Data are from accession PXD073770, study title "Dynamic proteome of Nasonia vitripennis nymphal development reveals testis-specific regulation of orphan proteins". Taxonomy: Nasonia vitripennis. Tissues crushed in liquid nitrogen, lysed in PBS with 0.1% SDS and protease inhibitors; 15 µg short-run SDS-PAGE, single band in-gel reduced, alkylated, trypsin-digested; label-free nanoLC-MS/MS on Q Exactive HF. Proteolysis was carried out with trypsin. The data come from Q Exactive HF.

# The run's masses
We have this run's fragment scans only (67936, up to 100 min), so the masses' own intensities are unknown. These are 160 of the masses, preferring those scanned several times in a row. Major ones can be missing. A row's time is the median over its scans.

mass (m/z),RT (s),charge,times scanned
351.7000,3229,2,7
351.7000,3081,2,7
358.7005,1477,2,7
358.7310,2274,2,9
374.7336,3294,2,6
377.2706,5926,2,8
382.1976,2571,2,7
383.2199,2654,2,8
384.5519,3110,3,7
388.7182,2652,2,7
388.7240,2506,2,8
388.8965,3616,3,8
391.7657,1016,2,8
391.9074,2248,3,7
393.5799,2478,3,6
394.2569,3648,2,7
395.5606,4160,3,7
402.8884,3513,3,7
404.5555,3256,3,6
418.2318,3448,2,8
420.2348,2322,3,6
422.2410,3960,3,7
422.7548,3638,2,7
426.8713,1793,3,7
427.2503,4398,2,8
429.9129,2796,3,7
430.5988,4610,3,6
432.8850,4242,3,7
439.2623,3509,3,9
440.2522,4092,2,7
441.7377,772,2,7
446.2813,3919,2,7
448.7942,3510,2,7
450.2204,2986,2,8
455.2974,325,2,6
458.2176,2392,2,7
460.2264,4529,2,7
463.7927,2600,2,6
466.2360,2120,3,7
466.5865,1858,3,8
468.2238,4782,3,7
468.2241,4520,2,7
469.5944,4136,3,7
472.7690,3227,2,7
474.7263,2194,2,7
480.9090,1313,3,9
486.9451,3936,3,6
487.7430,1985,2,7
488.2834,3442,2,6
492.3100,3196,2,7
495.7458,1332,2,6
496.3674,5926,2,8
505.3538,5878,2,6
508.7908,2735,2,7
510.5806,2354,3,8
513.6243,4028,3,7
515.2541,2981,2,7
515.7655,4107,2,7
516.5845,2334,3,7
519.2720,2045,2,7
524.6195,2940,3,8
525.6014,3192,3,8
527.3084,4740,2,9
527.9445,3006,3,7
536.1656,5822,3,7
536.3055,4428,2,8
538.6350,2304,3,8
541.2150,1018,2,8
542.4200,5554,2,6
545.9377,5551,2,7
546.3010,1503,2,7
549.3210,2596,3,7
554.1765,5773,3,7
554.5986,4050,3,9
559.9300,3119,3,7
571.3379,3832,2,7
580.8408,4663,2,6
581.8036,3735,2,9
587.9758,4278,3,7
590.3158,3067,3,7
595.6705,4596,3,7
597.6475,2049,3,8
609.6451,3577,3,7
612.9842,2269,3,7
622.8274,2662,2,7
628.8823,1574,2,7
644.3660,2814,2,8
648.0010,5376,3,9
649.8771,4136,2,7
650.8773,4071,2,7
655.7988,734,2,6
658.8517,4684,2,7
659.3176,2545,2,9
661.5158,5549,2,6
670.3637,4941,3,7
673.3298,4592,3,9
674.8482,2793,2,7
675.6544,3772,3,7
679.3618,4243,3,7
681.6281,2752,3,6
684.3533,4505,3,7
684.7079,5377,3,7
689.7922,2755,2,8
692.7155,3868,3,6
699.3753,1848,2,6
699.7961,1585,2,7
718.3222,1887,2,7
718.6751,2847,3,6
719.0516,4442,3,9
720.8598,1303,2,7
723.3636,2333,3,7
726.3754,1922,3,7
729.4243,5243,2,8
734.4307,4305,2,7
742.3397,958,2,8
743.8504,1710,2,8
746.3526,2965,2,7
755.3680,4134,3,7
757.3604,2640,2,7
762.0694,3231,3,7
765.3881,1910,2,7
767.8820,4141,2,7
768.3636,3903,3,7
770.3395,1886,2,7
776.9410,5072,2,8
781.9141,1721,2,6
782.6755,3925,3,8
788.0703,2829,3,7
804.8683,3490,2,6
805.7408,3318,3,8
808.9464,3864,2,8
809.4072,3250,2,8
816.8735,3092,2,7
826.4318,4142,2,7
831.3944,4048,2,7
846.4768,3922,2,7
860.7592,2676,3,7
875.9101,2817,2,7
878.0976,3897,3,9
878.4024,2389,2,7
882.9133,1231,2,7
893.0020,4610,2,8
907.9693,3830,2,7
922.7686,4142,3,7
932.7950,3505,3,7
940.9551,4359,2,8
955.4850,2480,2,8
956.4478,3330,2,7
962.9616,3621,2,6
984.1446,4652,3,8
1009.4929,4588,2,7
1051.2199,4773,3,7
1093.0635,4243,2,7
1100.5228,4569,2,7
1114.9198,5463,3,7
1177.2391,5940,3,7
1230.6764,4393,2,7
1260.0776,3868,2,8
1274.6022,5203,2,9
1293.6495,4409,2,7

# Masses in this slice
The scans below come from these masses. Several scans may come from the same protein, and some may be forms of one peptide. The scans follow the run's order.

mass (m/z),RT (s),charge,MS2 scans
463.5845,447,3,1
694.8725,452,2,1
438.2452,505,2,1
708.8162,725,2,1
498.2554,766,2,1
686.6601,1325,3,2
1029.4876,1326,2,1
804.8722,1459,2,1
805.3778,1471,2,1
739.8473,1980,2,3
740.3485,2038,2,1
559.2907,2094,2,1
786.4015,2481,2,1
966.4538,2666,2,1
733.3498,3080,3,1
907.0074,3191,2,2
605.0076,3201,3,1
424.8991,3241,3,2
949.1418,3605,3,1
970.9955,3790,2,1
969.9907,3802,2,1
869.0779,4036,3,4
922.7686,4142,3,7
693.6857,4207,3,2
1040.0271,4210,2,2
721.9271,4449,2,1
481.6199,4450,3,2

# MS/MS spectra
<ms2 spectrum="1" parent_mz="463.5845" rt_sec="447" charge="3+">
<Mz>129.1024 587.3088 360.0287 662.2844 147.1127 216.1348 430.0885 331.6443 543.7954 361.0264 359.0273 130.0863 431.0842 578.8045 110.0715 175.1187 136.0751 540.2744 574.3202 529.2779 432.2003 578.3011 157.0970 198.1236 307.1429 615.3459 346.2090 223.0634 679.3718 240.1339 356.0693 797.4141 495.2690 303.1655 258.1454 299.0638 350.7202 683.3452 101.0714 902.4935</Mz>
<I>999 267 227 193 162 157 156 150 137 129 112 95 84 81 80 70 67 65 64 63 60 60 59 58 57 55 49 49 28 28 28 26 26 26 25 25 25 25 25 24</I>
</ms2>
Peak labels:
- y1 +K, 147.1127
- y3 +AQ, 346.2090
- y5 +EV, 574.3202
- y8 +AEK, 902.4935
- y9^2 +S, 495.2690
- y10^2 +P, 543.7954
- y11^2 +S, 587.3088
- b2 +SK, 216.1348
- b3 +S, 303.1655
- y1-H2O, 129.1024
- y1-NH3, 130.0863
- y2-NH3, 258.1454
- y11-H2O^2, 578.3011
- y11-NH3^2, 578.8045
- b2-H2O, 198.1236
- b6-H2O, 540.2744
- b8-H2O, 797.4141
- immonium Q, 101.0714
First choice: SKSPSAEKEVAQK
Est. probability: 0.99

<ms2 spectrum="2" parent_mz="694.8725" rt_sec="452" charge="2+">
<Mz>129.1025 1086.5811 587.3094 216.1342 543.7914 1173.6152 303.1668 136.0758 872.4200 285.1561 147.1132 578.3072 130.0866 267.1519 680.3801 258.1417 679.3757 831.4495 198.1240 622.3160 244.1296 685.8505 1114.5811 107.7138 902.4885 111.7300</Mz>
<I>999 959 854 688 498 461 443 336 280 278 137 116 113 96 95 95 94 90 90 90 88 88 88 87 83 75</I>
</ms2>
Same neutral mass as scan 1, in a different charge state and at about the same time. Recurring here: scan 1's b2, b3, y1, y8, y10^2 and y11^2.
Peak labels:
- y1 +K, 147.1132
- y7, 831.4495
- y8 +A, 902.4885
- y10 +PS, 1086.5811
- y10^2, 543.7914
- y11 +S, 1173.6152
- y11^2, 587.3094
- b2 +SK, 216.1342
- b3 +S, 303.1668
- b11, 1114.5811
- y1-H2O, 129.1025
- y1-NH3, 130.0866
- y2-NH3, 258.1417
- y11-H2O^2, 578.3072
- b2-H2O, 198.1240
- b3-H2O, 285.1561
First choice: SKSPSAEKEVAQK
Est. probability: 0.99

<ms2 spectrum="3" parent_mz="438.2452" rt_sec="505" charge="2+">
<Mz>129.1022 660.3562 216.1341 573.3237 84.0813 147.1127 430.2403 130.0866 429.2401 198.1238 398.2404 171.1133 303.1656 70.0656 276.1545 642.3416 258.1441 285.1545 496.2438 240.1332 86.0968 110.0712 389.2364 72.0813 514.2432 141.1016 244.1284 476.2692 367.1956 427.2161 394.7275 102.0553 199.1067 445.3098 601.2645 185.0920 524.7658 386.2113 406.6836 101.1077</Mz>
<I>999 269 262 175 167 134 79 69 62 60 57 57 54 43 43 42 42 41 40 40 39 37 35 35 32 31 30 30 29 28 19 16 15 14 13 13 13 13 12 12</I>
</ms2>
Peak labels:
- y1 +K, 147.1127
- y2 +E, 276.1545
- y3 +I, 389.2364
- y4 +S, 476.2692
- y5 +P, 573.3237
- y6 +S, 660.3562
- y7^2 +K, 394.7275
- b2 +SK, 216.1341
- b3 +S, 303.1656
- b5^2 +PS, 244.1284
- y1-H2O, 129.1022
- y1-NH3, 130.0866
- y2-H2O, 258.1441
- y6-H2O, 642.3416
- y7-NH3^2, 386.2113
- b2-H2O, 198.1238
- b2-NH3, 199.1067
- b3-H2O, 285.1545
- parent-H2O^2, 429.2401
- int(SP), 185.0920
- int(PSIE), 427.2161
- immonium P, 70.0656
- immonium K-NH3, 84.0813
- immonium L/I, 86.0968
- immonium K, 101.1077
- immonium E, 102.0553
First choice: SKSPSIEK
Est. probability: 0.50
Also possible: SKSPSLEK (0.50)
Mass alone cannot separate the I and L versions.

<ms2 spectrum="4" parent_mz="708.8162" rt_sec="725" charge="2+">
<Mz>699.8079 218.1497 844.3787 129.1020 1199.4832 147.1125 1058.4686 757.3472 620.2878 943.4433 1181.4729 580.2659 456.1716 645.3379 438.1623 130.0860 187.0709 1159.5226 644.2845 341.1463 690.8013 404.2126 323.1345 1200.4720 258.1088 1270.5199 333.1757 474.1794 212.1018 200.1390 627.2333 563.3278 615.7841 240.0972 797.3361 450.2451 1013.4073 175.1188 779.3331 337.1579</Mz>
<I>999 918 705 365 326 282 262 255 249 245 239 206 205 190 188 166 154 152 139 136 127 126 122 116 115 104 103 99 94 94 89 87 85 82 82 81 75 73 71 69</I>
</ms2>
Peak labels:
- y1 +K, 147.1125
- y2 +A, 218.1497
- y3 +D, 333.1757
- y4 +A, 404.2126
- y6 +SE, 620.2878
- y7 +H, 757.3472
- y8 +S, 844.3787
- y9 +V, 943.4433
- y10 +D, 1058.4686
- y11 +T, 1159.5226
- y11^2, 580.2659
- y12^2 +A, 615.7841
- y13^2 +G, 644.2845
- b2 +EG, 187.0709
- b3 +A, 258.1088
- b5 +TD, 474.1794
- b8 +VSH, 797.3361
- b10 +SE, 1013.4073
- b12 +AD, 1199.4832
- b13 +A, 1270.5199
- y1-H2O, 129.1020
- y1-NH3, 130.0860
- y2-H2O, 200.1390
- b3-H2O, 240.0972
- b4-H2O, 341.1463
- b5-H2O, 456.1716
- b8-H2O, 779.3331
- b12-H2O, 1181.4729
- parent-H2O^2, 699.8079
First choice: EGATDVSHSEADAK
Est. probability: 0.99

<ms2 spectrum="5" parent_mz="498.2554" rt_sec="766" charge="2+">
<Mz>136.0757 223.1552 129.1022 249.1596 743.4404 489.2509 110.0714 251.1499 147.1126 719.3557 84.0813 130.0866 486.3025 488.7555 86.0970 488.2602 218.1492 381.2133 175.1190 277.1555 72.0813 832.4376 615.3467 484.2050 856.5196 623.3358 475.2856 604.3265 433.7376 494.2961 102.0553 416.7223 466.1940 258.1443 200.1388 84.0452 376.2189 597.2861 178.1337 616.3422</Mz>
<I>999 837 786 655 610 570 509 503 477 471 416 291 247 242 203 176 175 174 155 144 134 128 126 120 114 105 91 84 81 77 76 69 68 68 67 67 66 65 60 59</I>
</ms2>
Peak labels:
- y1 +K, 147.1126
- y4 +AKE, 475.2856
- y5 +E, 604.3265
- y6 +D, 719.3557
- y7 +L, 832.4376
- y7^2, 416.7223
- b2 +YL, 277.1555
- y1-H2O, 129.1022
- y1-NH3, 130.0866
- y2-H2O, 258.1443
- a2, 249.1596
- parent-H2O^2, 489.2509
- int(AK), 200.1388
- immonium E-H2O, 84.0452
- immonium K-NH3, 84.0813
- immonium L/I, 86.0970
- immonium E, 102.0553
- immonium Y, 136.0757
First choice: YLDEAKEK
Est. probability: 0.99
Looks chimeric with: HIKEPITR, 2+, precursor 497.30. Ions: y1 175.1190, b2 251.1499, y4 486.3025, y5 615.3467, y6 743.4404, y7 856.5196

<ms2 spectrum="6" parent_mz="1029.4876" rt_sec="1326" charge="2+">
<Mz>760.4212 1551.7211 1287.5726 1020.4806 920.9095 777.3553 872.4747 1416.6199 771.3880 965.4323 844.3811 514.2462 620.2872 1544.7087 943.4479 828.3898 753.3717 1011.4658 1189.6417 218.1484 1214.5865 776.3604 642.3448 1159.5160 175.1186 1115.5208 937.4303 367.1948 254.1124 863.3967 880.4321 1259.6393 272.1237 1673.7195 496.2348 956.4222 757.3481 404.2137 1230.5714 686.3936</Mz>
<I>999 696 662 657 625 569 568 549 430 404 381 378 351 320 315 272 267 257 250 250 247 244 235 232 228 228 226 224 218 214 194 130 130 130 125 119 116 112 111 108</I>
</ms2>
Relative to scan 4, the neutral mass is about 641.34 Da heavier. Shared peaks include scan 4's y2, y4, y6, y7, y8, y9 and y11. Moved by the same mass: that scan's b5 to 1115.5208 (b11 here).
Peak labels:
- y2 +AK, 218.1484
- y4 +AD, 404.2137
- y6 +SE, 620.2872
- y7 +H, 757.3481
- y8 +S, 844.3811
- y9 +V, 943.4479
- y11 +TD, 1159.5160
- y12 +A, 1230.5714
- y13 +G, 1287.5726
- y14 +E, 1416.6199
- y15 +K, 1544.7087
- y18^2 +SIE, 937.4303
- b3 +SPS, 272.1237
- b5 +IE, 514.2462
- b6 +K, 642.3448
- b7 +E, 771.3880
- b11, 1115.5208
- b12 +V, 1214.5865
- b17^2, 863.3967
- b18^2 +D, 920.9095
- b19^2 +A, 956.4222
- y16-H2O^2, 828.3898
- b3-H2O, 254.1124
- b4-H2O, 367.1948
- b5-H2O, 496.2348
- b7-H2O, 753.3717
- parent-H2O^2, 1020.4806
First choice: SPSIEKEGATDVSHSEADAK
Est. probability: 0.99

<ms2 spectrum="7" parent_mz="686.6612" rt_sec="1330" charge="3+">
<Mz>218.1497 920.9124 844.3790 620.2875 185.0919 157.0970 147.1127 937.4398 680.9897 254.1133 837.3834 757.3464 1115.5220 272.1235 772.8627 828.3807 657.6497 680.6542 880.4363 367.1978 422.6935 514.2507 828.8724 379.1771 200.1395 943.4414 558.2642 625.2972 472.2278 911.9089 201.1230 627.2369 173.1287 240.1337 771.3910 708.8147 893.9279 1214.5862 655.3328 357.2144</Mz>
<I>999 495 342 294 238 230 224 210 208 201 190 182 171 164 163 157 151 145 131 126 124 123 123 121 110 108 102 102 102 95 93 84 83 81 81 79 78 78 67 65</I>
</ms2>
Same neutral mass as scan 6, at another charge and at about the same time. Shared peaks include scan 6's b12, b18^2, y2, y6, y7, y8, y9 and y18^2.
Peak labels:
- y1 +K, 147.1127
- y2 +A, 218.1497
- y6, 620.2875
- y7 +H, 757.3464
- y7^2, 379.1771
- y8 +S, 844.3790
- y8^2, 422.6935
- y9 +V, 943.4414
- y9^2, 472.2278
- y14^2, 708.8147
- y15^2 +K, 772.8627
- y16^2 +E, 837.3834
- y17^2 +I, 893.9279
- y18^2 +S, 937.4398
- y18^3, 625.2972
- y19^3 +P, 657.6497
- b2 +SP, 185.0919
- b3 +S, 272.1235
- b5 +IE, 514.2507
- b7 +KE, 771.3910
- b11, 1115.5220
- b11^2, 558.2642
- b12 +V, 1214.5862
- b18^2, 920.9124
- y2-H2O, 200.1395
- y2-NH3, 201.1230
- y16-H2O^2, 828.3807
- y16-NH3^2, 828.8724
- b3-H2O, 254.1133
- b4-H2O, 367.1978
- b18-H2O^2, 911.9089
- a2, 157.0970
- parent-H2O^3, 680.6542
- parent-NH3^3, 680.9897
First choice: SPSIEKEGATDVSHSEADAK
Est. probability: 0.99

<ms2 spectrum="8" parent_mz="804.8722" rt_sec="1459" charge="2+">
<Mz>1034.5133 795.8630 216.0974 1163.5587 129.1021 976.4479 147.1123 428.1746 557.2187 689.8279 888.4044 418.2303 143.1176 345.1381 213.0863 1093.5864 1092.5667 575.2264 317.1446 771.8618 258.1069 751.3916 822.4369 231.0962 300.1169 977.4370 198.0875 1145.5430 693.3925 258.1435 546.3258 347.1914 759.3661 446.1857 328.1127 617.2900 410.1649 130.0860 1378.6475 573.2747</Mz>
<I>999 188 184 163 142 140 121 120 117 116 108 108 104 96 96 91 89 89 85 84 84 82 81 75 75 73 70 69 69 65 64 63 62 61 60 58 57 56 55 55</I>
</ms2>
Peak labels:
- y1 +K, 147.1123
- y3 +AE, 347.1914
- y4 +A, 418.2303
- y5 +K, 546.3258
- y6 +F, 693.3925
- y7 +E, 822.4369
- y9 +PD, 1034.5133
- y10 +E, 1163.5587
- y12 +SQ, 1378.6475
- y12^2, 689.8279
- b2 +ET, 231.0962
- b4 +SQ, 446.1857
- b5 +E, 575.2264
- y1-H2O, 129.1021
- y1-NH3, 130.0860
- y2-H2O, 258.1435
- y10-H2O, 1145.5430
- y10-H2O^2, 573.2747
- b2-H2O, 213.0863
- b3-H2O, 300.1169
- b4-H2O, 428.1746
- b5-H2O, 557.2187
- parent-H2O^2, 795.8630
- int(SQ-H2O), 198.0875
- int(SQ), 216.0974
- int(QE), 258.1069
- int(TSQ), 317.1446
- int(SQE), 345.1381
- int(PDEFK), 617.2900
First choice: ETSQEPDEFKAAEK
Est. probability: 0.99

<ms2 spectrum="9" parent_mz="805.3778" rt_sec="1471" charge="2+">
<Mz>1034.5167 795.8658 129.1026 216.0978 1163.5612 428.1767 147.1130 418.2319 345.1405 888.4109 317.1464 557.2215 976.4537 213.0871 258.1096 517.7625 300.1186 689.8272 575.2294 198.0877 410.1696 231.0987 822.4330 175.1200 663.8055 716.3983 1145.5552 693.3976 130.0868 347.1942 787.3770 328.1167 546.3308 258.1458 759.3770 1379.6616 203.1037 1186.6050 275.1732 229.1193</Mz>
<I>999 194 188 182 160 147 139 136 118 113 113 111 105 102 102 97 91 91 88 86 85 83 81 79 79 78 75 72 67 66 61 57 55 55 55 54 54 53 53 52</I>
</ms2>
Peak labels:
- y1 +K, 147.1130
- y3 +AE, 347.1942
- y4 +A, 418.2319
- y5 +K, 546.3308
- y6 +F, 693.3976
- y7 +E, 822.4330
- y9 +PD, 1034.5167
- y9^2, 517.7625
- y10 +E, 1163.5612
- y12^2 +SQ, 689.8272
- b2 +ET, 231.0987
- b5 +SQE, 575.2294
- y1-H2O, 129.1026
- y1-NH3, 130.0868
- y2-H2O, 258.1458
- y10-H2O, 1145.5552
- b2-H2O, 213.0871
- b3-H2O, 300.1186
- b4-H2O, 428.1767
- b5-H2O, 557.2215
- a2, 203.1037
- parent-H2O^2, 795.8658
- int(SQ-H2O), 198.0877
- int(SQ), 216.0978
- int(QE), 258.1096
- int(TSQ), 317.1464
- int(SQE), 345.1405
First choice: ETSQEPDEFKAAEK selected as M+1
Est. probability: 0.99

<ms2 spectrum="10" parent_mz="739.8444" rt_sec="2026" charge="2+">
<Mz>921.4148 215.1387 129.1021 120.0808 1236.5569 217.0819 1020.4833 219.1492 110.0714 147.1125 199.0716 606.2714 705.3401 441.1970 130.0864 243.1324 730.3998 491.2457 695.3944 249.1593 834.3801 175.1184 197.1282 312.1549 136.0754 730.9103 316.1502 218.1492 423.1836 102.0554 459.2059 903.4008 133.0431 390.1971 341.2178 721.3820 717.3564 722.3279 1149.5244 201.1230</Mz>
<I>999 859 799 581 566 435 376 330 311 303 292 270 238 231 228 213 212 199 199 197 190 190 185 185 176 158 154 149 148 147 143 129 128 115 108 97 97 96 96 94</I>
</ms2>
Peak labels:
- y1 +K, 147.1125
- y3 +NE, 390.1971
- y4 +T, 491.2457
- y5 +D, 606.2714
- y6 +V, 705.3401
- y7 +E, 834.3801
- y8 +S, 921.4148
- y9 +V, 1020.4833
- y10 +E, 1149.5244
- y11 +S, 1236.5569
- b2 +EI, 243.1324
- b4 +SE, 459.2059
- y1-H2O, 129.1021
- y1-NH3, 130.0864
- y8-H2O, 903.4008
- b3-H2O, 312.1549
- b4-H2O, 441.1970
- a1, 102.0554
- a2, 215.1387
- int(SE-H2O), 199.0716
- int(IS), 201.1230
- int(SE), 217.0819
- int(SEV), 316.1502
First choice: EISEVSEVDTNEK
Est. probability: 0.99

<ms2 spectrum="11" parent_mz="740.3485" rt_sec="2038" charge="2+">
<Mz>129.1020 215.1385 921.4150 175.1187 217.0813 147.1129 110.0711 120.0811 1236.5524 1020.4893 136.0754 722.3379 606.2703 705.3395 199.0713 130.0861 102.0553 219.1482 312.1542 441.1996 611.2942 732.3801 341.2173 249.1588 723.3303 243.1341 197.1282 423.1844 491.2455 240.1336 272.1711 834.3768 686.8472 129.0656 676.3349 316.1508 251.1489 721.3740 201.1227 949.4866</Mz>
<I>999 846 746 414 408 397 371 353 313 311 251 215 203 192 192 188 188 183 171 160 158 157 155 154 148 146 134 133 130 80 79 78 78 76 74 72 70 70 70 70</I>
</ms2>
Peak labels:
- y1 +K, 147.1129
- y4 +TNE, 491.2455
- y5 +D, 606.2703
- y6 +V, 705.3395
- y7 +E, 834.3768
- y8 +S, 921.4150
- y9 +V, 1020.4893
- y11 +SE, 1236.5524
- b2 +EI, 243.1341
- y1-H2O, 129.1020
- y1-NH3, 130.0861
- b3-H2O, 312.1542
- b4-H2O, 441.1996
- a1, 102.0553
- a2, 215.1385
- int(SE-H2O), 199.0713
- int(IS), 201.1227
- int(SE), 217.0813
- int(SEV), 316.1508
First choice: EISEVSEVDTNEK selected as M+1
Est. probability: 0.99

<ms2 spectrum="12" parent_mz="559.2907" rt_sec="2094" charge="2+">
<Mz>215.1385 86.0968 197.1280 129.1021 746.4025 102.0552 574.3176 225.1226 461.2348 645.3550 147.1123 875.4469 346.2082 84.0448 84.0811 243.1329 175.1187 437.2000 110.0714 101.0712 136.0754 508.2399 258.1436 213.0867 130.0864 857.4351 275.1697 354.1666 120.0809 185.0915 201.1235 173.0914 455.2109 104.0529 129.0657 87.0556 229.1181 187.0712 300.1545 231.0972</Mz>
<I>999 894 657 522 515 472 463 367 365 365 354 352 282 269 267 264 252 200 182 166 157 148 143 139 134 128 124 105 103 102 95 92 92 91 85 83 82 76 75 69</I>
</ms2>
Peak labels:
- y1 +K, 147.1123
- y2 +Q, 275.1697
- y3 +A, 346.2082
- y4 +D, 461.2348
- y5 +L, 574.3176
- y6 +A, 645.3550
- y7 +T, 746.4025
- y8 +E, 875.4469
- b2 +EL, 243.1329
- y1-H2O, 129.1021
- y1-NH3, 130.0864
- y2-NH3, 258.1436
- y8-H2O, 857.4351
- b2-H2O, 225.1226
- b3-H2O, 354.1666
- b4-H2O, 455.2109
- a1, 102.0552
- a2, 215.1385
- int(TA), 173.0914
- int(DA), 187.0712
- int(LD-CO), 201.1235
- int(ET-H2O), 213.0867
- int(LD), 229.1181
- int(ET), 231.0972
- int(ALD), 300.1545
- immonium E-H2O, 84.0448
- immonium K-NH3, 84.0811
- immonium L/I, 86.0968
- immonium Q, 101.0712
First choice: ELETALDAQK
Est. probability: 0.99

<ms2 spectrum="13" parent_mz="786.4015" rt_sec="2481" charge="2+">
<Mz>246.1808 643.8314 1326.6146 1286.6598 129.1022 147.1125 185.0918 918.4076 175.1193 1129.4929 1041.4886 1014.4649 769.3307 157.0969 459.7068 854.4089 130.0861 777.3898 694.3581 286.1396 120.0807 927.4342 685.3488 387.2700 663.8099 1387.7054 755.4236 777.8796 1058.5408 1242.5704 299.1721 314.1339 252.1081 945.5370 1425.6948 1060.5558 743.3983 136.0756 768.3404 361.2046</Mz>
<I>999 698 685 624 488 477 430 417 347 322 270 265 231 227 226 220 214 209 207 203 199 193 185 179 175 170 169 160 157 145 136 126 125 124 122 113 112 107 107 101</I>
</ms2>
Peak labels:
- y1 +K, 147.1125
- y2 +V, 246.1808
- y3 +D, 361.2046
- y8, 945.5370
- y9 +D, 1060.5558
- y11 +PE, 1286.6598
- y11^2, 643.8314
- y12 +T, 1387.7054
- y12^2, 694.3581
- b2 +SP, 185.0918
- b3 +T, 286.1396
- b12, 1326.6146
- b12^2, 663.8099
- b13 +V, 1425.6948
- y1-H2O, 129.1022
- y1-NH3, 130.0861
- y12-H2O^2, 685.3488
- a2, 157.0969
- parent-H2O^2, 777.3898
- parent-NH3^2, 777.8796
First choice: SPTPEDSLREVDVK
Est. probability: 0.99
Looks chimeric with: TTELDSGTYTC[Carbamidomethyl]VAR, 2+, precursor 787.36. Ions: y1 175.1193, y8 927.4342, y9 1014.4649, y10 1129.4929, y11 1242.5704

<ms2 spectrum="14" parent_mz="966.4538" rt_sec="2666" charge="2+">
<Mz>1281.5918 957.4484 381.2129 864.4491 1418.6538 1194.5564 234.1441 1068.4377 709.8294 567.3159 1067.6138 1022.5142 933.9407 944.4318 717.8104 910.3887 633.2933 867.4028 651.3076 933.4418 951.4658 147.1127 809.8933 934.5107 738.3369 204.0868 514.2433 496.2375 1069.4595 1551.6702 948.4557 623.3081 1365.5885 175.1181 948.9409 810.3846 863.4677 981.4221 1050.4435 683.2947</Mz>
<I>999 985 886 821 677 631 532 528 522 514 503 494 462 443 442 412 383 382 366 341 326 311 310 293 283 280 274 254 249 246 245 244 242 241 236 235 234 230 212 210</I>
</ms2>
Peak labels:
- y1 +K, 147.1127
- y2 +S, 234.1441
- y3 +F, 381.2129
- y5 +SV, 567.3159
- y8 +PAE, 864.4491
- y9 +S, 951.4658
- y10 +A, 1022.5142
- y12 +GD, 1194.5564
- y13 +S, 1281.5918
- y14 +H, 1418.6538
- y14^2, 709.8294
- y16^2 +SL, 809.8933
- y17^2 +D, 867.4028
- b5, 514.2433
- b6 +H, 651.3076
- b7 +S, 738.3369
- b9 +GD, 910.3887
- b10 +A, 981.4221
- b14, 1365.5885
- b14^2, 683.2947
- b16 +SV, 1551.6702
- b5-H2O, 496.2375
- b6-H2O, 633.2933
- b11-H2O, 1050.4435
- b15-H2O^2, 717.8104
- parent-H2O^2, 957.4484
First choice: TPDSLHSGDASPAESVFSK
Est. probability: 0.99

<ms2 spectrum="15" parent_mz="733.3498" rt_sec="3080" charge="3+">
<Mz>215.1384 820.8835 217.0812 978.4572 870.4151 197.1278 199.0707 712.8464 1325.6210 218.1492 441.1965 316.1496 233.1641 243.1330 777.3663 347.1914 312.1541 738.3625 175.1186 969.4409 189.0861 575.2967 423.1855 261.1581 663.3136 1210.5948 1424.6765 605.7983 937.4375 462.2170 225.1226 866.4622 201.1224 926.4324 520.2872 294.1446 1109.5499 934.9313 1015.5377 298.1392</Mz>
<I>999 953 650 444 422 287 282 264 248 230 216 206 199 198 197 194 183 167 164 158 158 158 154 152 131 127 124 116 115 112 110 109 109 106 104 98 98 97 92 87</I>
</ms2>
Compared with scan 10, the neutral mass is about 719.35 Da heavier. Recurring here: that scan's b2. Moved by the same mass: that scan's y1 to 866.4622 (y7 here), y3 to 1109.5499 (y9 here), y4 to 1210.5948 (y10 here), y5 to 1325.6210 (y11 here), y6 to 1424.6765 (y12 here).
Peak labels:
- y2 +AK, 218.1492
- y3 +E, 347.1914
- y4 +D, 462.2170
- y5 +L, 575.2967
- y6 +Y, 738.3625
- y7 +K, 866.4622
- y9 +NE, 1109.5499
- y10 +T, 1210.5948
- y10^2, 605.7983
- y11 +D, 1325.6210
- y11^2, 663.3136
- y12 +V, 1424.6765
- y12^2, 712.8464
- y13^2 +E, 777.3663
- y14^2 +S, 820.8835
- y15^2 +V, 870.4151
- y16^2 +E, 934.9313
- y17^2 +S, 978.4572
- b2 +EI, 243.1330
- b16^2, 926.4324
- y2-NH3, 201.1224
- y17-H2O^2, 969.4409
- b2-H2O, 225.1226
- b3-H2O, 312.1541
- b4-H2O, 441.1965
- a2, 215.1384
- int(SE-CO), 189.0861
- int(SE-H2O), 199.0707
- int(SE), 217.0812
- int(SEV-H2O), 298.1392
- int(SEV), 316.1496
First choice: EISEVSEVDTNEKYLDEAK
Est. probability: 0.99

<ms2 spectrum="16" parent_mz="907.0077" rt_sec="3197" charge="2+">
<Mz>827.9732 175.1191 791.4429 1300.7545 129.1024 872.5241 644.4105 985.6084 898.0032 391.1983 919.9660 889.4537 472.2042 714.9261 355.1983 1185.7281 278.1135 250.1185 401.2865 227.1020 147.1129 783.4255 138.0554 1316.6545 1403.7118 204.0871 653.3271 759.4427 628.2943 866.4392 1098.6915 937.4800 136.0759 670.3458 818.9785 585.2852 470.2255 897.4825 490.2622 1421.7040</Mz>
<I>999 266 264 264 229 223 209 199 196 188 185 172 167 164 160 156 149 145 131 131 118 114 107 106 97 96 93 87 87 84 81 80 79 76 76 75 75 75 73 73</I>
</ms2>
Peak labels:
- y1 +R, 175.1191
- y3 +LL, 401.2865
- y5 +KD, 644.4105
- y6 +D, 759.4427
- y7 +L, 872.5241
- y8 +I, 985.6084
- y9 +L, 1098.6915
- y10 +S, 1185.7281
- y11 +D, 1300.7545
- y12^2 +K, 714.9261
- y14^2 +PE, 827.9732
- b6, 628.2943
- y14-H2O^2, 818.9785
- parent-H2O^2, 898.0032
- int(PE), 227.1020
- int(PEK), 355.1983
- int(PEKD), 470.2255
- int(PEKDSL), 670.3458
First choice: SAPEKDSLILDKDLLR
Est. probability: 0.99
Looks chimeric with: NYILDQQANVYGSAQK, 2+, precursor 906.45. Ions: y1 147.1129, b2 278.1135, b3 391.1983, y5 490.2622, y6 653.3271, y8 866.4392, y9 937.4800, y13 1421.7040

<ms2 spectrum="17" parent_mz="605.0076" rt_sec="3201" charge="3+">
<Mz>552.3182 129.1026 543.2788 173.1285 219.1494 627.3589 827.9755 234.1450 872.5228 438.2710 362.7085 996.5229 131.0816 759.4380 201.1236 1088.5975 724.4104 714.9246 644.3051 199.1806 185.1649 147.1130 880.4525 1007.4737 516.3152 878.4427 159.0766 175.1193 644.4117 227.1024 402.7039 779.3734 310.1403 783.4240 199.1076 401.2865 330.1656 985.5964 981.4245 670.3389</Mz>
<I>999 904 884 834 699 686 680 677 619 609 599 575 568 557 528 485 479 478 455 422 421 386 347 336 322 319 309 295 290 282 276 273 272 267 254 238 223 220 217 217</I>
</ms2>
Same neutral mass as scan 16, in a different charge state and at about the same time. Recurring here: scan 16's y1, y3, y5, y6, y7, y8, y12^2 and y14^2.
Peak labels:
- y1 +R, 175.1193
- y3 +LL, 401.2865
- y4 +D, 516.3152
- y5 +K, 644.4117
- y6 +D, 759.4380
- y7 +L, 872.5228
- y8 +I, 985.5964
- y12^2, 714.9246
- y14^2 +PE, 827.9755
- y14^3, 552.3182
- b2 +SA, 159.0766
- a2, 131.0816
- int(PEKDSL), 670.3389
First choice: SAPEKDSLILDKDLLR
Est. probability: 0.99

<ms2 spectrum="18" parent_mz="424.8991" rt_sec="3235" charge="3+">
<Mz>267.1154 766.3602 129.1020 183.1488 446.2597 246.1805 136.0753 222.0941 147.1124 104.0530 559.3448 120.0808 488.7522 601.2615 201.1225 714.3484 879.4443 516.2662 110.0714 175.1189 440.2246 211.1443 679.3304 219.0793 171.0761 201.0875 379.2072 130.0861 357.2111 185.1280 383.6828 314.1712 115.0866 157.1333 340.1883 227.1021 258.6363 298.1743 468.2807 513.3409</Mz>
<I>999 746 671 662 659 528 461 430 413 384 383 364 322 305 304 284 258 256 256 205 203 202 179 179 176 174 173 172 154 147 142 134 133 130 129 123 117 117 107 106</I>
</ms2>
Peak labels:
- y1 +K, 147.1124
- y2 +V, 246.1805
- y4 +AE, 446.2597
- y5 +L, 559.3448
- b5, 601.2615
- b6 +L, 714.3484
- y1-H2O, 129.1020
- y1-NH3, 130.0861
- y3-H2O, 357.2111
- a2, 219.0793
- int(LAE), 314.1712
- int(PEL), 340.1883
- int(KPEL), 468.2807
- immonium M, 104.0530
First choice: DMKPELLAEVK
Est. probability: 0.99
Looks chimeric with: MYPLSYHFGR, 3+, precursor 424.20. Ions: y1 175.1189, y3 379.2072, y4 516.2662, y5 679.3304, y6 766.3602, y7 879.4443

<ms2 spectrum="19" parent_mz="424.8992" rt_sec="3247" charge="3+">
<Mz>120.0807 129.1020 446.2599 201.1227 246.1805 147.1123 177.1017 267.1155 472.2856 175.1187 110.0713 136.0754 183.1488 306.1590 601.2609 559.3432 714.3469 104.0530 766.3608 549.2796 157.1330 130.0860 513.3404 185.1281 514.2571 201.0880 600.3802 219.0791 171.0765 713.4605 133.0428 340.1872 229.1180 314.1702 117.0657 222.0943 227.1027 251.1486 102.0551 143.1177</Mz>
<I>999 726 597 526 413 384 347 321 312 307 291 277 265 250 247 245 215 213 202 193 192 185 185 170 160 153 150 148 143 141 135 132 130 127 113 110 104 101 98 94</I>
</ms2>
The same precursor as scan 18 and at about the same time. Recurring here: that scan's b5, b6, y1, y2, y4 and y5.
Peak labels:
- y1 +K, 147.1123
- y2 +V, 246.1805
- y4 +AE, 446.2599
- y5 +L, 559.3432
- b5, 601.2609
- b6 +L, 714.3469
- b9^2 +LAE, 514.2571
- y1-H2O, 129.1020
- y1-NH3, 130.0860
- a2, 219.0791
- int(LAE), 314.1702
- int(PEL), 340.1872
- immonium E, 102.0551
- immonium M, 104.0530
First choice: DMKPELLAEVK
Est. probability: 0.99

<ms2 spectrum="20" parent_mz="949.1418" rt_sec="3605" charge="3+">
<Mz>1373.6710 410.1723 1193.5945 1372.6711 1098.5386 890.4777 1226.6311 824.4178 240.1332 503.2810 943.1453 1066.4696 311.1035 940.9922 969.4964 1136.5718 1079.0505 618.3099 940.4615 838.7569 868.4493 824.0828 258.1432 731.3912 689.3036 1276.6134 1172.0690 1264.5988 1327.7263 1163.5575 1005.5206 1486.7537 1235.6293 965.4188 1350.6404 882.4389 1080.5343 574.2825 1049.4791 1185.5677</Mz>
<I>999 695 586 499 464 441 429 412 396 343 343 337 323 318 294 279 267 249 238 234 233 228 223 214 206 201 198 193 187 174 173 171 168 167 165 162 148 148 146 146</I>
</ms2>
Peak labels:
- y4, 503.2810
- y5 +D, 618.3099
- y6 +I, 731.3912
- y7 +H, 868.4493
- y8 +T, 969.4964
- y9 +E, 1098.5386
- y10 +K, 1226.6311
- y15^2, 890.4777
- y16^2 +T, 940.9922
- y17^2 +E, 1005.5206
- y18^2 +F, 1079.0505
- y19^2 +D, 1136.5718
- y20^2 +N, 1193.5945
- y21^3 +K, 838.7569
- y23^2 +TE, 1372.6711
- b5, 574.2825
- b6 +D, 689.3036
- b8 +FE, 965.4188
- b9 +T, 1066.4696
- b11 +PI, 1276.6134
- b20^2, 1172.0690
- y2-H2O, 258.1432
- y9-H2O, 1080.5343
- b7-NH3^2, 410.1723
- b20-NH3^2, 1163.5575
- parent-H2O^3, 943.1453
First choice: TTEKNDFETPIETLKETHIDNLEK
Est. probability: 0.99

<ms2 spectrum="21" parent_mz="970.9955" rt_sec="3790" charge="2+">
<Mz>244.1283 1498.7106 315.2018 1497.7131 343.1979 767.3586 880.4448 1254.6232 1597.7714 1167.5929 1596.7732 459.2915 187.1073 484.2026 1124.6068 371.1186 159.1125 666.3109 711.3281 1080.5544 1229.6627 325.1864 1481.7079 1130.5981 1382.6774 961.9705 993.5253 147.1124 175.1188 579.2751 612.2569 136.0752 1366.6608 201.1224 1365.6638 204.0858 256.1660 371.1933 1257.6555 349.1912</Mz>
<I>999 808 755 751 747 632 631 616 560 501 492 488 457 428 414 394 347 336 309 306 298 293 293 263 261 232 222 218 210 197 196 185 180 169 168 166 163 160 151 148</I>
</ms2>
Peak labels:
- y1 +K, 147.1124
- y3 +MA, 349.1912
- y5 +TE, 579.2751
- y6 +S, 666.3109
- y7 +T, 767.3586
- y8 +I, 880.4448
- y9 +I, 993.5253
- y10 +S, 1080.5544
- y11 +S, 1167.5929
- y12 +S, 1254.6232
- y13 +Q, 1382.6774
- y14 +D, 1497.7131
- y15 +V, 1596.7732
- b2 +SV, 187.1073
- b3 +G, 244.1283
- b4 +V, 343.1979
- y2-NH3, 201.1224
- y13-NH3, 1365.6638
- b4-H2O, 325.1864
- a2, 159.1125
- a4, 315.2018
- int(VGV), 256.1660
- int(GVVD), 371.1933
- y13-NH3 iso1, 1366.6608
- y14 iso1, 1498.7106
- y15 iso1, 1597.7714
First choice: SVGVVDQSSSIITSTEMAK selected as M+2
Est. probability: 0.99

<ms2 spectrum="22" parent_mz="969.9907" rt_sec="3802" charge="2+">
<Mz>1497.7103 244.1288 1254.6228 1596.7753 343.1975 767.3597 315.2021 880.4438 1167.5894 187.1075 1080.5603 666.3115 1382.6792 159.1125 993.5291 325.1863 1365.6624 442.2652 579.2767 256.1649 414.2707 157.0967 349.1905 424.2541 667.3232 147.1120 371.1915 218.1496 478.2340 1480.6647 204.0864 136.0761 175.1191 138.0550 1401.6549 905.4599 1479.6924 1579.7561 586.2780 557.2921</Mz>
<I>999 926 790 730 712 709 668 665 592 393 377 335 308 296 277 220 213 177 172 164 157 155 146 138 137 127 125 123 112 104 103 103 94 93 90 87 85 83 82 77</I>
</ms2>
Peak labels:
- y1 +K, 147.1120
- y2 +A, 218.1496
- y3 +M, 349.1905
- y4 +E, 478.2340
- y5 +T, 579.2767
- y6 +S, 666.3115
- y7 +T, 767.3597
- y8 +I, 880.4438
- y9 +I, 993.5291
- y10 +S, 1080.5603
- y11 +S, 1167.5894
- y12 +S, 1254.6228
- y13 +Q, 1382.6792
- y14 +D, 1497.7103
- y15 +V, 1596.7753
- b2 +SV, 187.1075
- b3 +G, 244.1288
- b4 +V, 343.1975
- b5 +V, 442.2652
- b6 +D, 557.2921
- y13-NH3, 1365.6624
- y14-H2O, 1479.6924
- y15-NH3, 1579.7561
- b4-H2O, 325.1863
- b5-H2O, 424.2541
- a2, 159.1125
- a4, 315.2021
- a5, 414.2707
- int(VG), 157.0967
- int(VGV), 256.1649
- int(GVVD), 371.1915
First choice: SVGVVDQSSSIITSTEMAK
Est. probability: 0.99

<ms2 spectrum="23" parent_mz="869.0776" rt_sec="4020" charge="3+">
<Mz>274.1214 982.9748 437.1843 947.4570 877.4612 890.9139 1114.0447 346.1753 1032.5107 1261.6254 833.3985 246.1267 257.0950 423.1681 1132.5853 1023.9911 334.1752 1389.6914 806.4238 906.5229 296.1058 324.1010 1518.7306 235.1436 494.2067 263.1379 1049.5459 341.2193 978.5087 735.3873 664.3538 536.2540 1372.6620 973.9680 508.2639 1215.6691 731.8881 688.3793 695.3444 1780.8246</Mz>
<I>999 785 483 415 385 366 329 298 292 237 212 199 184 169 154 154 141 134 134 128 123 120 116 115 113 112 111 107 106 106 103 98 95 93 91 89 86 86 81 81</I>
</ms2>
Peak labels:
- y12, 1389.6914
- y12^2, 695.3444
- y13 +E, 1518.7306
- y12-NH3, 1372.6620
First choice: DSIVSDKPDQEDDKITPEDSLEK selected as M+2
Est. probability: 0.35
Also possible: PRHQGVMVGMGQKDSYVGDEAQSK selected as M+1 (0.15); something else (0.50)
More than one sequence is compatible with the scan.

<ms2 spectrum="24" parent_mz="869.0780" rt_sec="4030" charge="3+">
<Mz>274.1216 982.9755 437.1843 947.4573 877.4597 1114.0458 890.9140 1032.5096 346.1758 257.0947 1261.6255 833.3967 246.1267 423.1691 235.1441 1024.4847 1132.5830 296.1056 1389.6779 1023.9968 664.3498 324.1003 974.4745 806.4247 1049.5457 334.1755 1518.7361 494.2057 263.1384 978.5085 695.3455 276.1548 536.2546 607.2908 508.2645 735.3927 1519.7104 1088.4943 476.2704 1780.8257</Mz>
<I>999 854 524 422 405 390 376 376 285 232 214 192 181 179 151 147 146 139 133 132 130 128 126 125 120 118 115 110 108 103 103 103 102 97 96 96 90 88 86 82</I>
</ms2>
Peak labels:
- y2 +EK, 276.1548
- y4 +SL, 476.2704
- y12, 1389.6779
- y12^2, 695.3455
- y13 +E, 1518.7361
First choice: DSIVSDKPDQEDDKITPEDSLEK selected as M+2
Est. probability: 0.45
Also possible: something else (0.55)

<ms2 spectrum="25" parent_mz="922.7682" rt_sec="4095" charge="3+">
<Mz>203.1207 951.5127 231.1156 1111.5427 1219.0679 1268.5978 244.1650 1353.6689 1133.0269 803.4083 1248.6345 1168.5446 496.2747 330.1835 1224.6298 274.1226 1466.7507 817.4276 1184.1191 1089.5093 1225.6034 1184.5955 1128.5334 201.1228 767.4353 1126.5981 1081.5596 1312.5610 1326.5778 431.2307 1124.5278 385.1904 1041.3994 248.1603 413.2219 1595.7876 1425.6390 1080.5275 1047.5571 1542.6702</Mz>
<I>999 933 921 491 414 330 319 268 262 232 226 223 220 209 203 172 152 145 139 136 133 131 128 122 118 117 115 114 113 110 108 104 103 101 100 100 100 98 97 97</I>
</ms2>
Peak labels:
- y2 +TK, 248.1603
- y4 +TF, 496.2747
- y7 +GTI, 767.4353
- y9 +PS, 951.5127
- y10 +C[Carbamidomethyl], 1111.5427
- y11 +I, 1224.6298
- y12 +E, 1353.6689
- y13 +I, 1466.7507
- y14 +E, 1595.7876
- y20^2, 1089.5093
- y21^2 +S, 1133.0269
- y22^2 +A, 1168.5446
- y23^2 +T, 1219.0679
- y24^2 +V, 1268.5978
- b2 +MV, 231.1156
- b3 +V, 330.1835
- b4 +T, 431.2307
- b15, 1542.6702
- b4-H2O, 413.2219
- a2, 203.1207
- int(VT), 201.1228
- int(IC[Carbamidomethyl]), 274.1226
First choice: MVVTASSEDGGHEIEIC[Carbamidomethyl]PSGTITFTK
Est. probability: 0.99

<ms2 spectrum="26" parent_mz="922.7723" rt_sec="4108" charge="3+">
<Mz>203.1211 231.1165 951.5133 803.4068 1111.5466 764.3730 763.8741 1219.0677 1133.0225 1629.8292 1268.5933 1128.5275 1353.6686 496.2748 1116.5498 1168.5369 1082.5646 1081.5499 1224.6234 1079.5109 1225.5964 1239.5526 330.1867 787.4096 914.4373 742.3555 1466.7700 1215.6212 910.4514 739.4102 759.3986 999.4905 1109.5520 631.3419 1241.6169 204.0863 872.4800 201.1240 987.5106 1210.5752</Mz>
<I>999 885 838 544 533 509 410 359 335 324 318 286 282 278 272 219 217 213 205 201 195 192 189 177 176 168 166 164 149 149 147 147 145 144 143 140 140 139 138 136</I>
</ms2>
Same precursor as scan 25 and at about the same time. Recurring here: that scan's y10, y11, y12, y13, y21^2, y22^2, y23^2 and y24^2.
Peak labels:
- y4, 496.2748
- y9, 951.5133
- y10 +C[Carbamidomethyl], 1111.5466
- y11 +I, 1224.6234
- y12 +E, 1353.6686
- y13 +I, 1466.7700
- y21^2, 1133.0225
- y22^2 +A, 1168.5369
- y23^2 +T, 1219.0677
- y24^2 +V, 1268.5933
- b2 +MV, 231.1165
- b3 +V, 330.1867
- a2, 203.1211
- int(VT), 201.1240
First choice: MVVTASSEDGGHEIEIC[Carbamidomethyl]PSGTITFTK
Est. probability: 0.90

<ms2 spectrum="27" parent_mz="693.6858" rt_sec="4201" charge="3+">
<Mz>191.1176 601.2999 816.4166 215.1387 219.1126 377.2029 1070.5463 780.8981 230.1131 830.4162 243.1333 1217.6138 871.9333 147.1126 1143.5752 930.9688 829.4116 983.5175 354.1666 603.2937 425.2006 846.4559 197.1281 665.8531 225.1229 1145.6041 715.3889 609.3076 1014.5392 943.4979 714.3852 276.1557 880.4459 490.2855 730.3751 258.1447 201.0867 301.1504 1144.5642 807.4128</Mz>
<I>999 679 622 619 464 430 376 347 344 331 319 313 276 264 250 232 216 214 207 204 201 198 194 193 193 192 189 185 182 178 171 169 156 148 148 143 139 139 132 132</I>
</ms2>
Peak labels:
- y1 +K, 147.1126
- y2 +E, 276.1557
- y3 +T, 377.2029
- y4 +I, 490.2855
- y7 +ENL, 846.4559
- y8 +H, 983.5175
- y9 +S, 1070.5463
- y10 +F, 1217.6138
- y10^2, 609.3076
- y11^2 +L, 665.8531
- y12^2 +E, 730.3751
- y13^2 +T, 780.8981
- y14^2 +A, 816.4166
- y15^2 +Q, 880.4459
- y16^2 +T, 930.9688
- b2 +AF, 219.1126
- y2-H2O, 258.1447
- y14-H2O^2, 807.4128
- y15-NH3^2, 871.9333
- a2, 191.1176
- int(IT-H2O), 197.1281
- int(IT), 215.1387
- int(EL-H2O), 225.1229
- int(TQ), 230.1131
- int(EL), 243.1333
- int(TQA), 301.1504
First choice: AFTQATELFSHENLITEK
Est. probability: 0.99

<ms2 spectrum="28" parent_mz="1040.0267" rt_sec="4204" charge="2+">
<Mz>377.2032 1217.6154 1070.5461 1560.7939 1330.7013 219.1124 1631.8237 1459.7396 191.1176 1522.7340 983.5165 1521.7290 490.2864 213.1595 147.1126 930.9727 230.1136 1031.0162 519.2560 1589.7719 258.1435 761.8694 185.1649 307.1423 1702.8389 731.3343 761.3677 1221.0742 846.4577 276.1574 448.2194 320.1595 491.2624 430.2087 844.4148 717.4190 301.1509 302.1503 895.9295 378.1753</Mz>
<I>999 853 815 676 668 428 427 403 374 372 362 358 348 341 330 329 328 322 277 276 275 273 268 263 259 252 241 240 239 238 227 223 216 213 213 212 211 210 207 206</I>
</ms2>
Same neutral mass as scan 27, at another charge and at about the same time. Recurring here: scan 27's y2, y3, y4, y7, y8, y9, y10 and y16^2.
Peak labels:
- y1 +K, 147.1126
- y2 +E, 276.1574
- y3 +T, 377.2032
- y4 +I, 490.2864
- y6 +NL, 717.4190
- y7 +E, 846.4577
- y8 +H, 983.5165
- y9 +S, 1070.5461
- y10 +F, 1217.6154
- y11 +L, 1330.7013
- y12 +E, 1459.7396
- y13 +T, 1560.7939
- y14 +A, 1631.8237
- y16^2 +TQ, 930.9727
- b2 +AF, 219.1124
- b3 +T, 320.1595
- b4 +Q, 448.2194
- b5 +A, 519.2560
- b14, 1589.7719
- b15 +I, 1702.8389
- y2-H2O, 258.1435
- b3-H2O, 302.1503
- b4-H2O, 430.2087
- b7-H2O, 731.3343
- b8-H2O, 844.4148
- a2, 191.1176
- a5, 491.2624
- parent-H2O^2, 1031.0162
- int(TQ), 230.1136
- int(TQA), 301.1509
First choice: AFTQATELFSHENLITEK
Est. probability: 0.99

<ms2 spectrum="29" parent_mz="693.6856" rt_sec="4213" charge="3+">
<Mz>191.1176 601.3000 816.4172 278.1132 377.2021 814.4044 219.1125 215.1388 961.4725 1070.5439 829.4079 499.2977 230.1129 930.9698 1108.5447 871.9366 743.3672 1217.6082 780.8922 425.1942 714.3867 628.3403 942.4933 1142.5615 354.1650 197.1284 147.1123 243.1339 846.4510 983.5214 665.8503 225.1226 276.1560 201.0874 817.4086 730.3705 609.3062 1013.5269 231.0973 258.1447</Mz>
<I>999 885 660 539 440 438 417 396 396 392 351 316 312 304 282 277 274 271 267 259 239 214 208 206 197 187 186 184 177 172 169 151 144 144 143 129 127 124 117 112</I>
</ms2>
The same precursor as scan 27 and at about the same time. Shared peaks include that scan's y9, y10, y10^2, y11^2, y12^2, y13^2, y14^2 and y16^2.
Peak labels:
- y1 +K, 147.1123
- y2 +E, 276.1560
- y3 +T, 377.2021
- y7, 846.4510
- y8 +H, 983.5214
- y9 +S, 1070.5439
- y10 +F, 1217.6082
- y10^2, 609.3062
- y11^2 +L, 665.8503
- y12^2 +E, 730.3705
- y13^2 +T, 780.8922
- y14^2 +A, 816.4172
- y16^2 +TQ, 930.9698
- b2 +AF, 219.1125
- y2-H2O, 258.1447
- y15-NH3^2, 871.9366
- a2, 191.1176
- int(IT-H2O), 197.1284
- int(IT), 215.1388
- int(TQ), 230.1129
- int(TE), 231.0973
First choice: AFTQATELFSHENLITEK
Est. probability: 0.99
Looks chimeric with: EIEALDLPPMEK, 2+, precursor 692.85. Ions: b2 243.1339, y5 601.3000, y6 714.3867, y7 829.4079, y8 942.4933, y9 1013.5269

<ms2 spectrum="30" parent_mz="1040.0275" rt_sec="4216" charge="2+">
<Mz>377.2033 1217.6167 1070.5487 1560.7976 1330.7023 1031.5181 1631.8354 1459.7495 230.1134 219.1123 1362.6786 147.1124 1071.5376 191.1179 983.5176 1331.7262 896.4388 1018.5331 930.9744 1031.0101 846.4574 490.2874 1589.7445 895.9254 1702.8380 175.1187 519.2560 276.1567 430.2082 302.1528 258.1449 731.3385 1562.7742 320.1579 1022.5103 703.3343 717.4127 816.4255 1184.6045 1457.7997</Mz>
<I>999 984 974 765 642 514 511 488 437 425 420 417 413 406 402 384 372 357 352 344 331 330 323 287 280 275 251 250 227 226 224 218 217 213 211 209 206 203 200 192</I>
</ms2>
Same precursor as scan 28 and at about the same time. The peaks in common include that scan's y8, y9, y10, y11, y12, y13, y14 and y16^2.
Peak labels:
- y1 +K, 147.1124
- y2 +E, 276.1567
- y3 +T, 377.2033
- y4 +I, 490.2874
- y6 +NL, 717.4127
- y7 +E, 846.4574
- y8 +H, 983.5176
- y9 +S, 1070.5487
- y10 +F, 1217.6167
- y11 +L, 1330.7023
- y12 +E, 1459.7495
- y13 +T, 1560.7976
- y14 +A, 1631.8354
- y14^2, 816.4255
- y16^2 +TQ, 930.9744
- b2 +AF, 219.1123
- b3 +T, 320.1579
- b5 +QA, 519.2560
- b14, 1589.7445
- b15 +I, 1702.8380
- y2-H2O, 258.1449
- b3-H2O, 302.1528
- b4-H2O, 430.2082
- b7-H2O, 731.3385
- a2, 191.1179
- parent-H2O^2, 1031.0101
- parent-NH3^2, 1031.5181
- int(TQ), 230.1134
First choice: AFTQATELFSHENLITEK
Est. probability: 0.99

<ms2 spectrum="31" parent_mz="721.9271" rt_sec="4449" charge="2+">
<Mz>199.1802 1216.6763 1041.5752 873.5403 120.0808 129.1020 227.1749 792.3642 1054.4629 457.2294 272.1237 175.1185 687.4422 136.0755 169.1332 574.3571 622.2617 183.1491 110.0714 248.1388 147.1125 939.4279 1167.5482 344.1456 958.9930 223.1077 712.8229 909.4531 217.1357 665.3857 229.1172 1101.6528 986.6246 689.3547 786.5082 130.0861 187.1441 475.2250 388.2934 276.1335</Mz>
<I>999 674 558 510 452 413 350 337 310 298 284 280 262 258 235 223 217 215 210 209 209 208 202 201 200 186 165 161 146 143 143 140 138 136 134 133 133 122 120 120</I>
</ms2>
Peak labels:
- y1 +K, 147.1125
- y3 +KL, 388.2934
- y5 +AD, 574.3571
- y6 +I, 687.4422
- y7 +V, 786.5082
- y8 +S, 873.5403
- y9 +L, 986.6246
- y10 +D, 1101.6528
- y11 +D, 1216.6763
- y12^2 +I, 665.3857
- b2 +II, 227.1749
- b4 +DD, 457.2294
- y1-H2O, 129.1020
- y1-NH3, 130.0861
- a2, 199.1802
- int(ID), 229.1172
- int(IDD), 344.1456
First choice: IIDDLSVIADKLK
Est. probability: 0.99
Looks chimeric with: QFIDFGLSAC[Carbamidomethyl]ER, 2+, precursor 721.84. Ions: y1 175.1185, b2 276.1335, y5 622.2617, y7 792.3642, y9 1054.4629, y10 1167.5482

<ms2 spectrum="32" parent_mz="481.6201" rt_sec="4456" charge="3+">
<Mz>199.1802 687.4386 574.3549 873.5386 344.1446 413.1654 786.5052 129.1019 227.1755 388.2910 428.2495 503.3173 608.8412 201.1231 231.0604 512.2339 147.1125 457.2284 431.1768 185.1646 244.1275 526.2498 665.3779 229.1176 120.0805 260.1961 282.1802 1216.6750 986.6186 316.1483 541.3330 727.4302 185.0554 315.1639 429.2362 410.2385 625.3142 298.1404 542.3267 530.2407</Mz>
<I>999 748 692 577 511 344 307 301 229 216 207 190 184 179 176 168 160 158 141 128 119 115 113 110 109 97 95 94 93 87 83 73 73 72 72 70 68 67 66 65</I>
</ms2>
Same neutral mass as scan 31, in a different charge state and at about the same time. Recurring here: scan 31's y3, y5, y6, y7, y8, y9, y11 and y12^2.
Peak labels:
- y1 +K, 147.1125
- y2 +L, 260.1961
- y3 +K, 388.2910
- y4 +D, 503.3173
- y5 +A, 574.3549
- y6 +I, 687.4386
- y7 +V, 786.5052
- y8 +S, 873.5386
- y9 +L, 986.6186
- y11 +DD, 1216.6750
- y11^2, 608.8412
- y12^2 +I, 665.3779
- b2 +II, 227.1755
- b4 +DD, 457.2284
- y1-H2O, 129.1019
- y10-H2O^2, 542.3267
- a2, 199.1802
- a4, 429.2362
- int(LS), 201.1231
- int(ID), 229.1176
- int(DD), 231.0604
- int(DK), 244.1275
- int(DLS-H2O), 298.1404
- int(ADK), 315.1639
- int(DLS), 316.1483
- int(IDD), 344.1446
- int(IADK), 428.2495
- int(DDLS), 431.1768
First choice: IIDDLSVIADKLK
Est. probability: 0.99

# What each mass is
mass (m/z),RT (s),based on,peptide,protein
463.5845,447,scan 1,SKSPSAEKEVAQK,Microtubule-associated protein futsch (A0A7M7HGD8)
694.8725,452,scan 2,SKSPSAEKEVAQK,Microtubule-associated protein futsch (A0A7M7HGD8)
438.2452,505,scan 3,SKSPSIEK (I or L uncertain),Microtubule-associated protein futsch (A0A7M7HGD8)
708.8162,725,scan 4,EGATDVSHSEADAK,Microtubule-associated protein futsch (A0A7M7HGD8)
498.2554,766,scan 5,YLDEAKEK,Microtubule-associated protein futsch (A0A7M7HGD8)
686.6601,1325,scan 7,SPSIEKEGATDVSHSEADAK,Microtubule-associated protein futsch (A0A7M7HGD8)
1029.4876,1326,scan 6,SPSIEKEGATDVSHSEADAK,Microtubule-associated protein futsch (A0A7M7HGD8)
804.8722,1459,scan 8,ETSQEPDEFKAAEK,Microtubule-associated protein futsch (A0A7M7HGD8)
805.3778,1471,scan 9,ETSQEPDEFKAAEK selected as M+1,Microtubule-associated protein futsch (A0A7M7HGD8)
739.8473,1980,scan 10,EISEVSEVDTNEK,Microtubule-associated protein futsch (A0A7M7HGD8)
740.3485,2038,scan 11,EISEVSEVDTNEK selected as M+1,Microtubule-associated protein futsch (A0A7M7HGD8)
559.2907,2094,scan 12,ELETALDAQK,Microtubule-associated protein futsch (A0A7M7HGD8)
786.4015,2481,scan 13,SPTPEDSLREVDVK,Microtubule-associated protein futsch (A0A7M7HGD8)
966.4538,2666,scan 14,TPDSLHSGDASPAESVFSK,Microtubule-associated protein futsch (A0A7M7HGD8)
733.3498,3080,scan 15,EISEVSEVDTNEKYLDEAK,Microtubule-associated protein futsch (A0A7M7HGD8)
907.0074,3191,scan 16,SAPEKDSLILDKDLLR,Microtubule-associated protein futsch (A0A7M7HGD8)
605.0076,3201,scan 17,SAPEKDSLILDKDLLR,Microtubule-associated protein futsch (A0A7M7HGD8)
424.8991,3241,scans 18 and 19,DMKPELLAEVK,Microtubule-associated protein futsch (A0A7M7HGD8)
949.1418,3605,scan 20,TTEKNDFETPIETLKETHIDNLEK,Microtubule-associated protein futsch (A0A7M7HGD8)
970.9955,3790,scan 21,SVGVVDQSSSIITSTEMAK selected as M+2,Microtubule-associated protein futsch (A0A7M7HGD8)
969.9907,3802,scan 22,SVGVVDQSSSIITSTEMAK,Microtubule-associated protein futsch (A0A7M7HGD8)
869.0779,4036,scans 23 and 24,DSIVSDKPDQEDDKITPEDSLEK selected as M+2 (only a guess),"Microtubule-associated protein futsch (A0A7M7HGD8), if the peptide is right"
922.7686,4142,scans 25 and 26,MVVTASSEDGGHEIEIC[Carbamidomethyl]PSGTITFTK,Microtubule-associated protein futsch (A0A7M7HGD8)
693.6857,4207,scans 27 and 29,AFTQATELFSHENLITEK,Microtubule-associated protein futsch (A0A7M7HGD8)
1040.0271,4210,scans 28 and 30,AFTQATELFSHENLITEK,Microtubule-associated protein futsch (A0A7M7HGD8)
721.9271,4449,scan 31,IIDDLSVIADKLK,Microtubule-associated protein futsch (A0A7M7HGD8)
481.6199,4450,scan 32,IIDDLSVIADKLK,Microtubule-associated protein futsch (A0A7M7HGD8)

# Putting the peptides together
- Scans 1, 2, 3, 4, 5, 6, 7, 8, 9, 10, 11, 12, 13, 14, 15, 16, 17, 18, 19, 20, 21, 22, 25, 26, 27, 28, 29, 30, 31 and 32: 18 peptides of Microtubule-associated protein futsch (A0A7M7HGD8). These scans cover residues 2015-2059, 2101-2156, 2209-2256, 2262-2320, 2341-2353, 2382-2392 and 2493-2506 of its 5421 residues. Scans 23 and 24 may belong here too.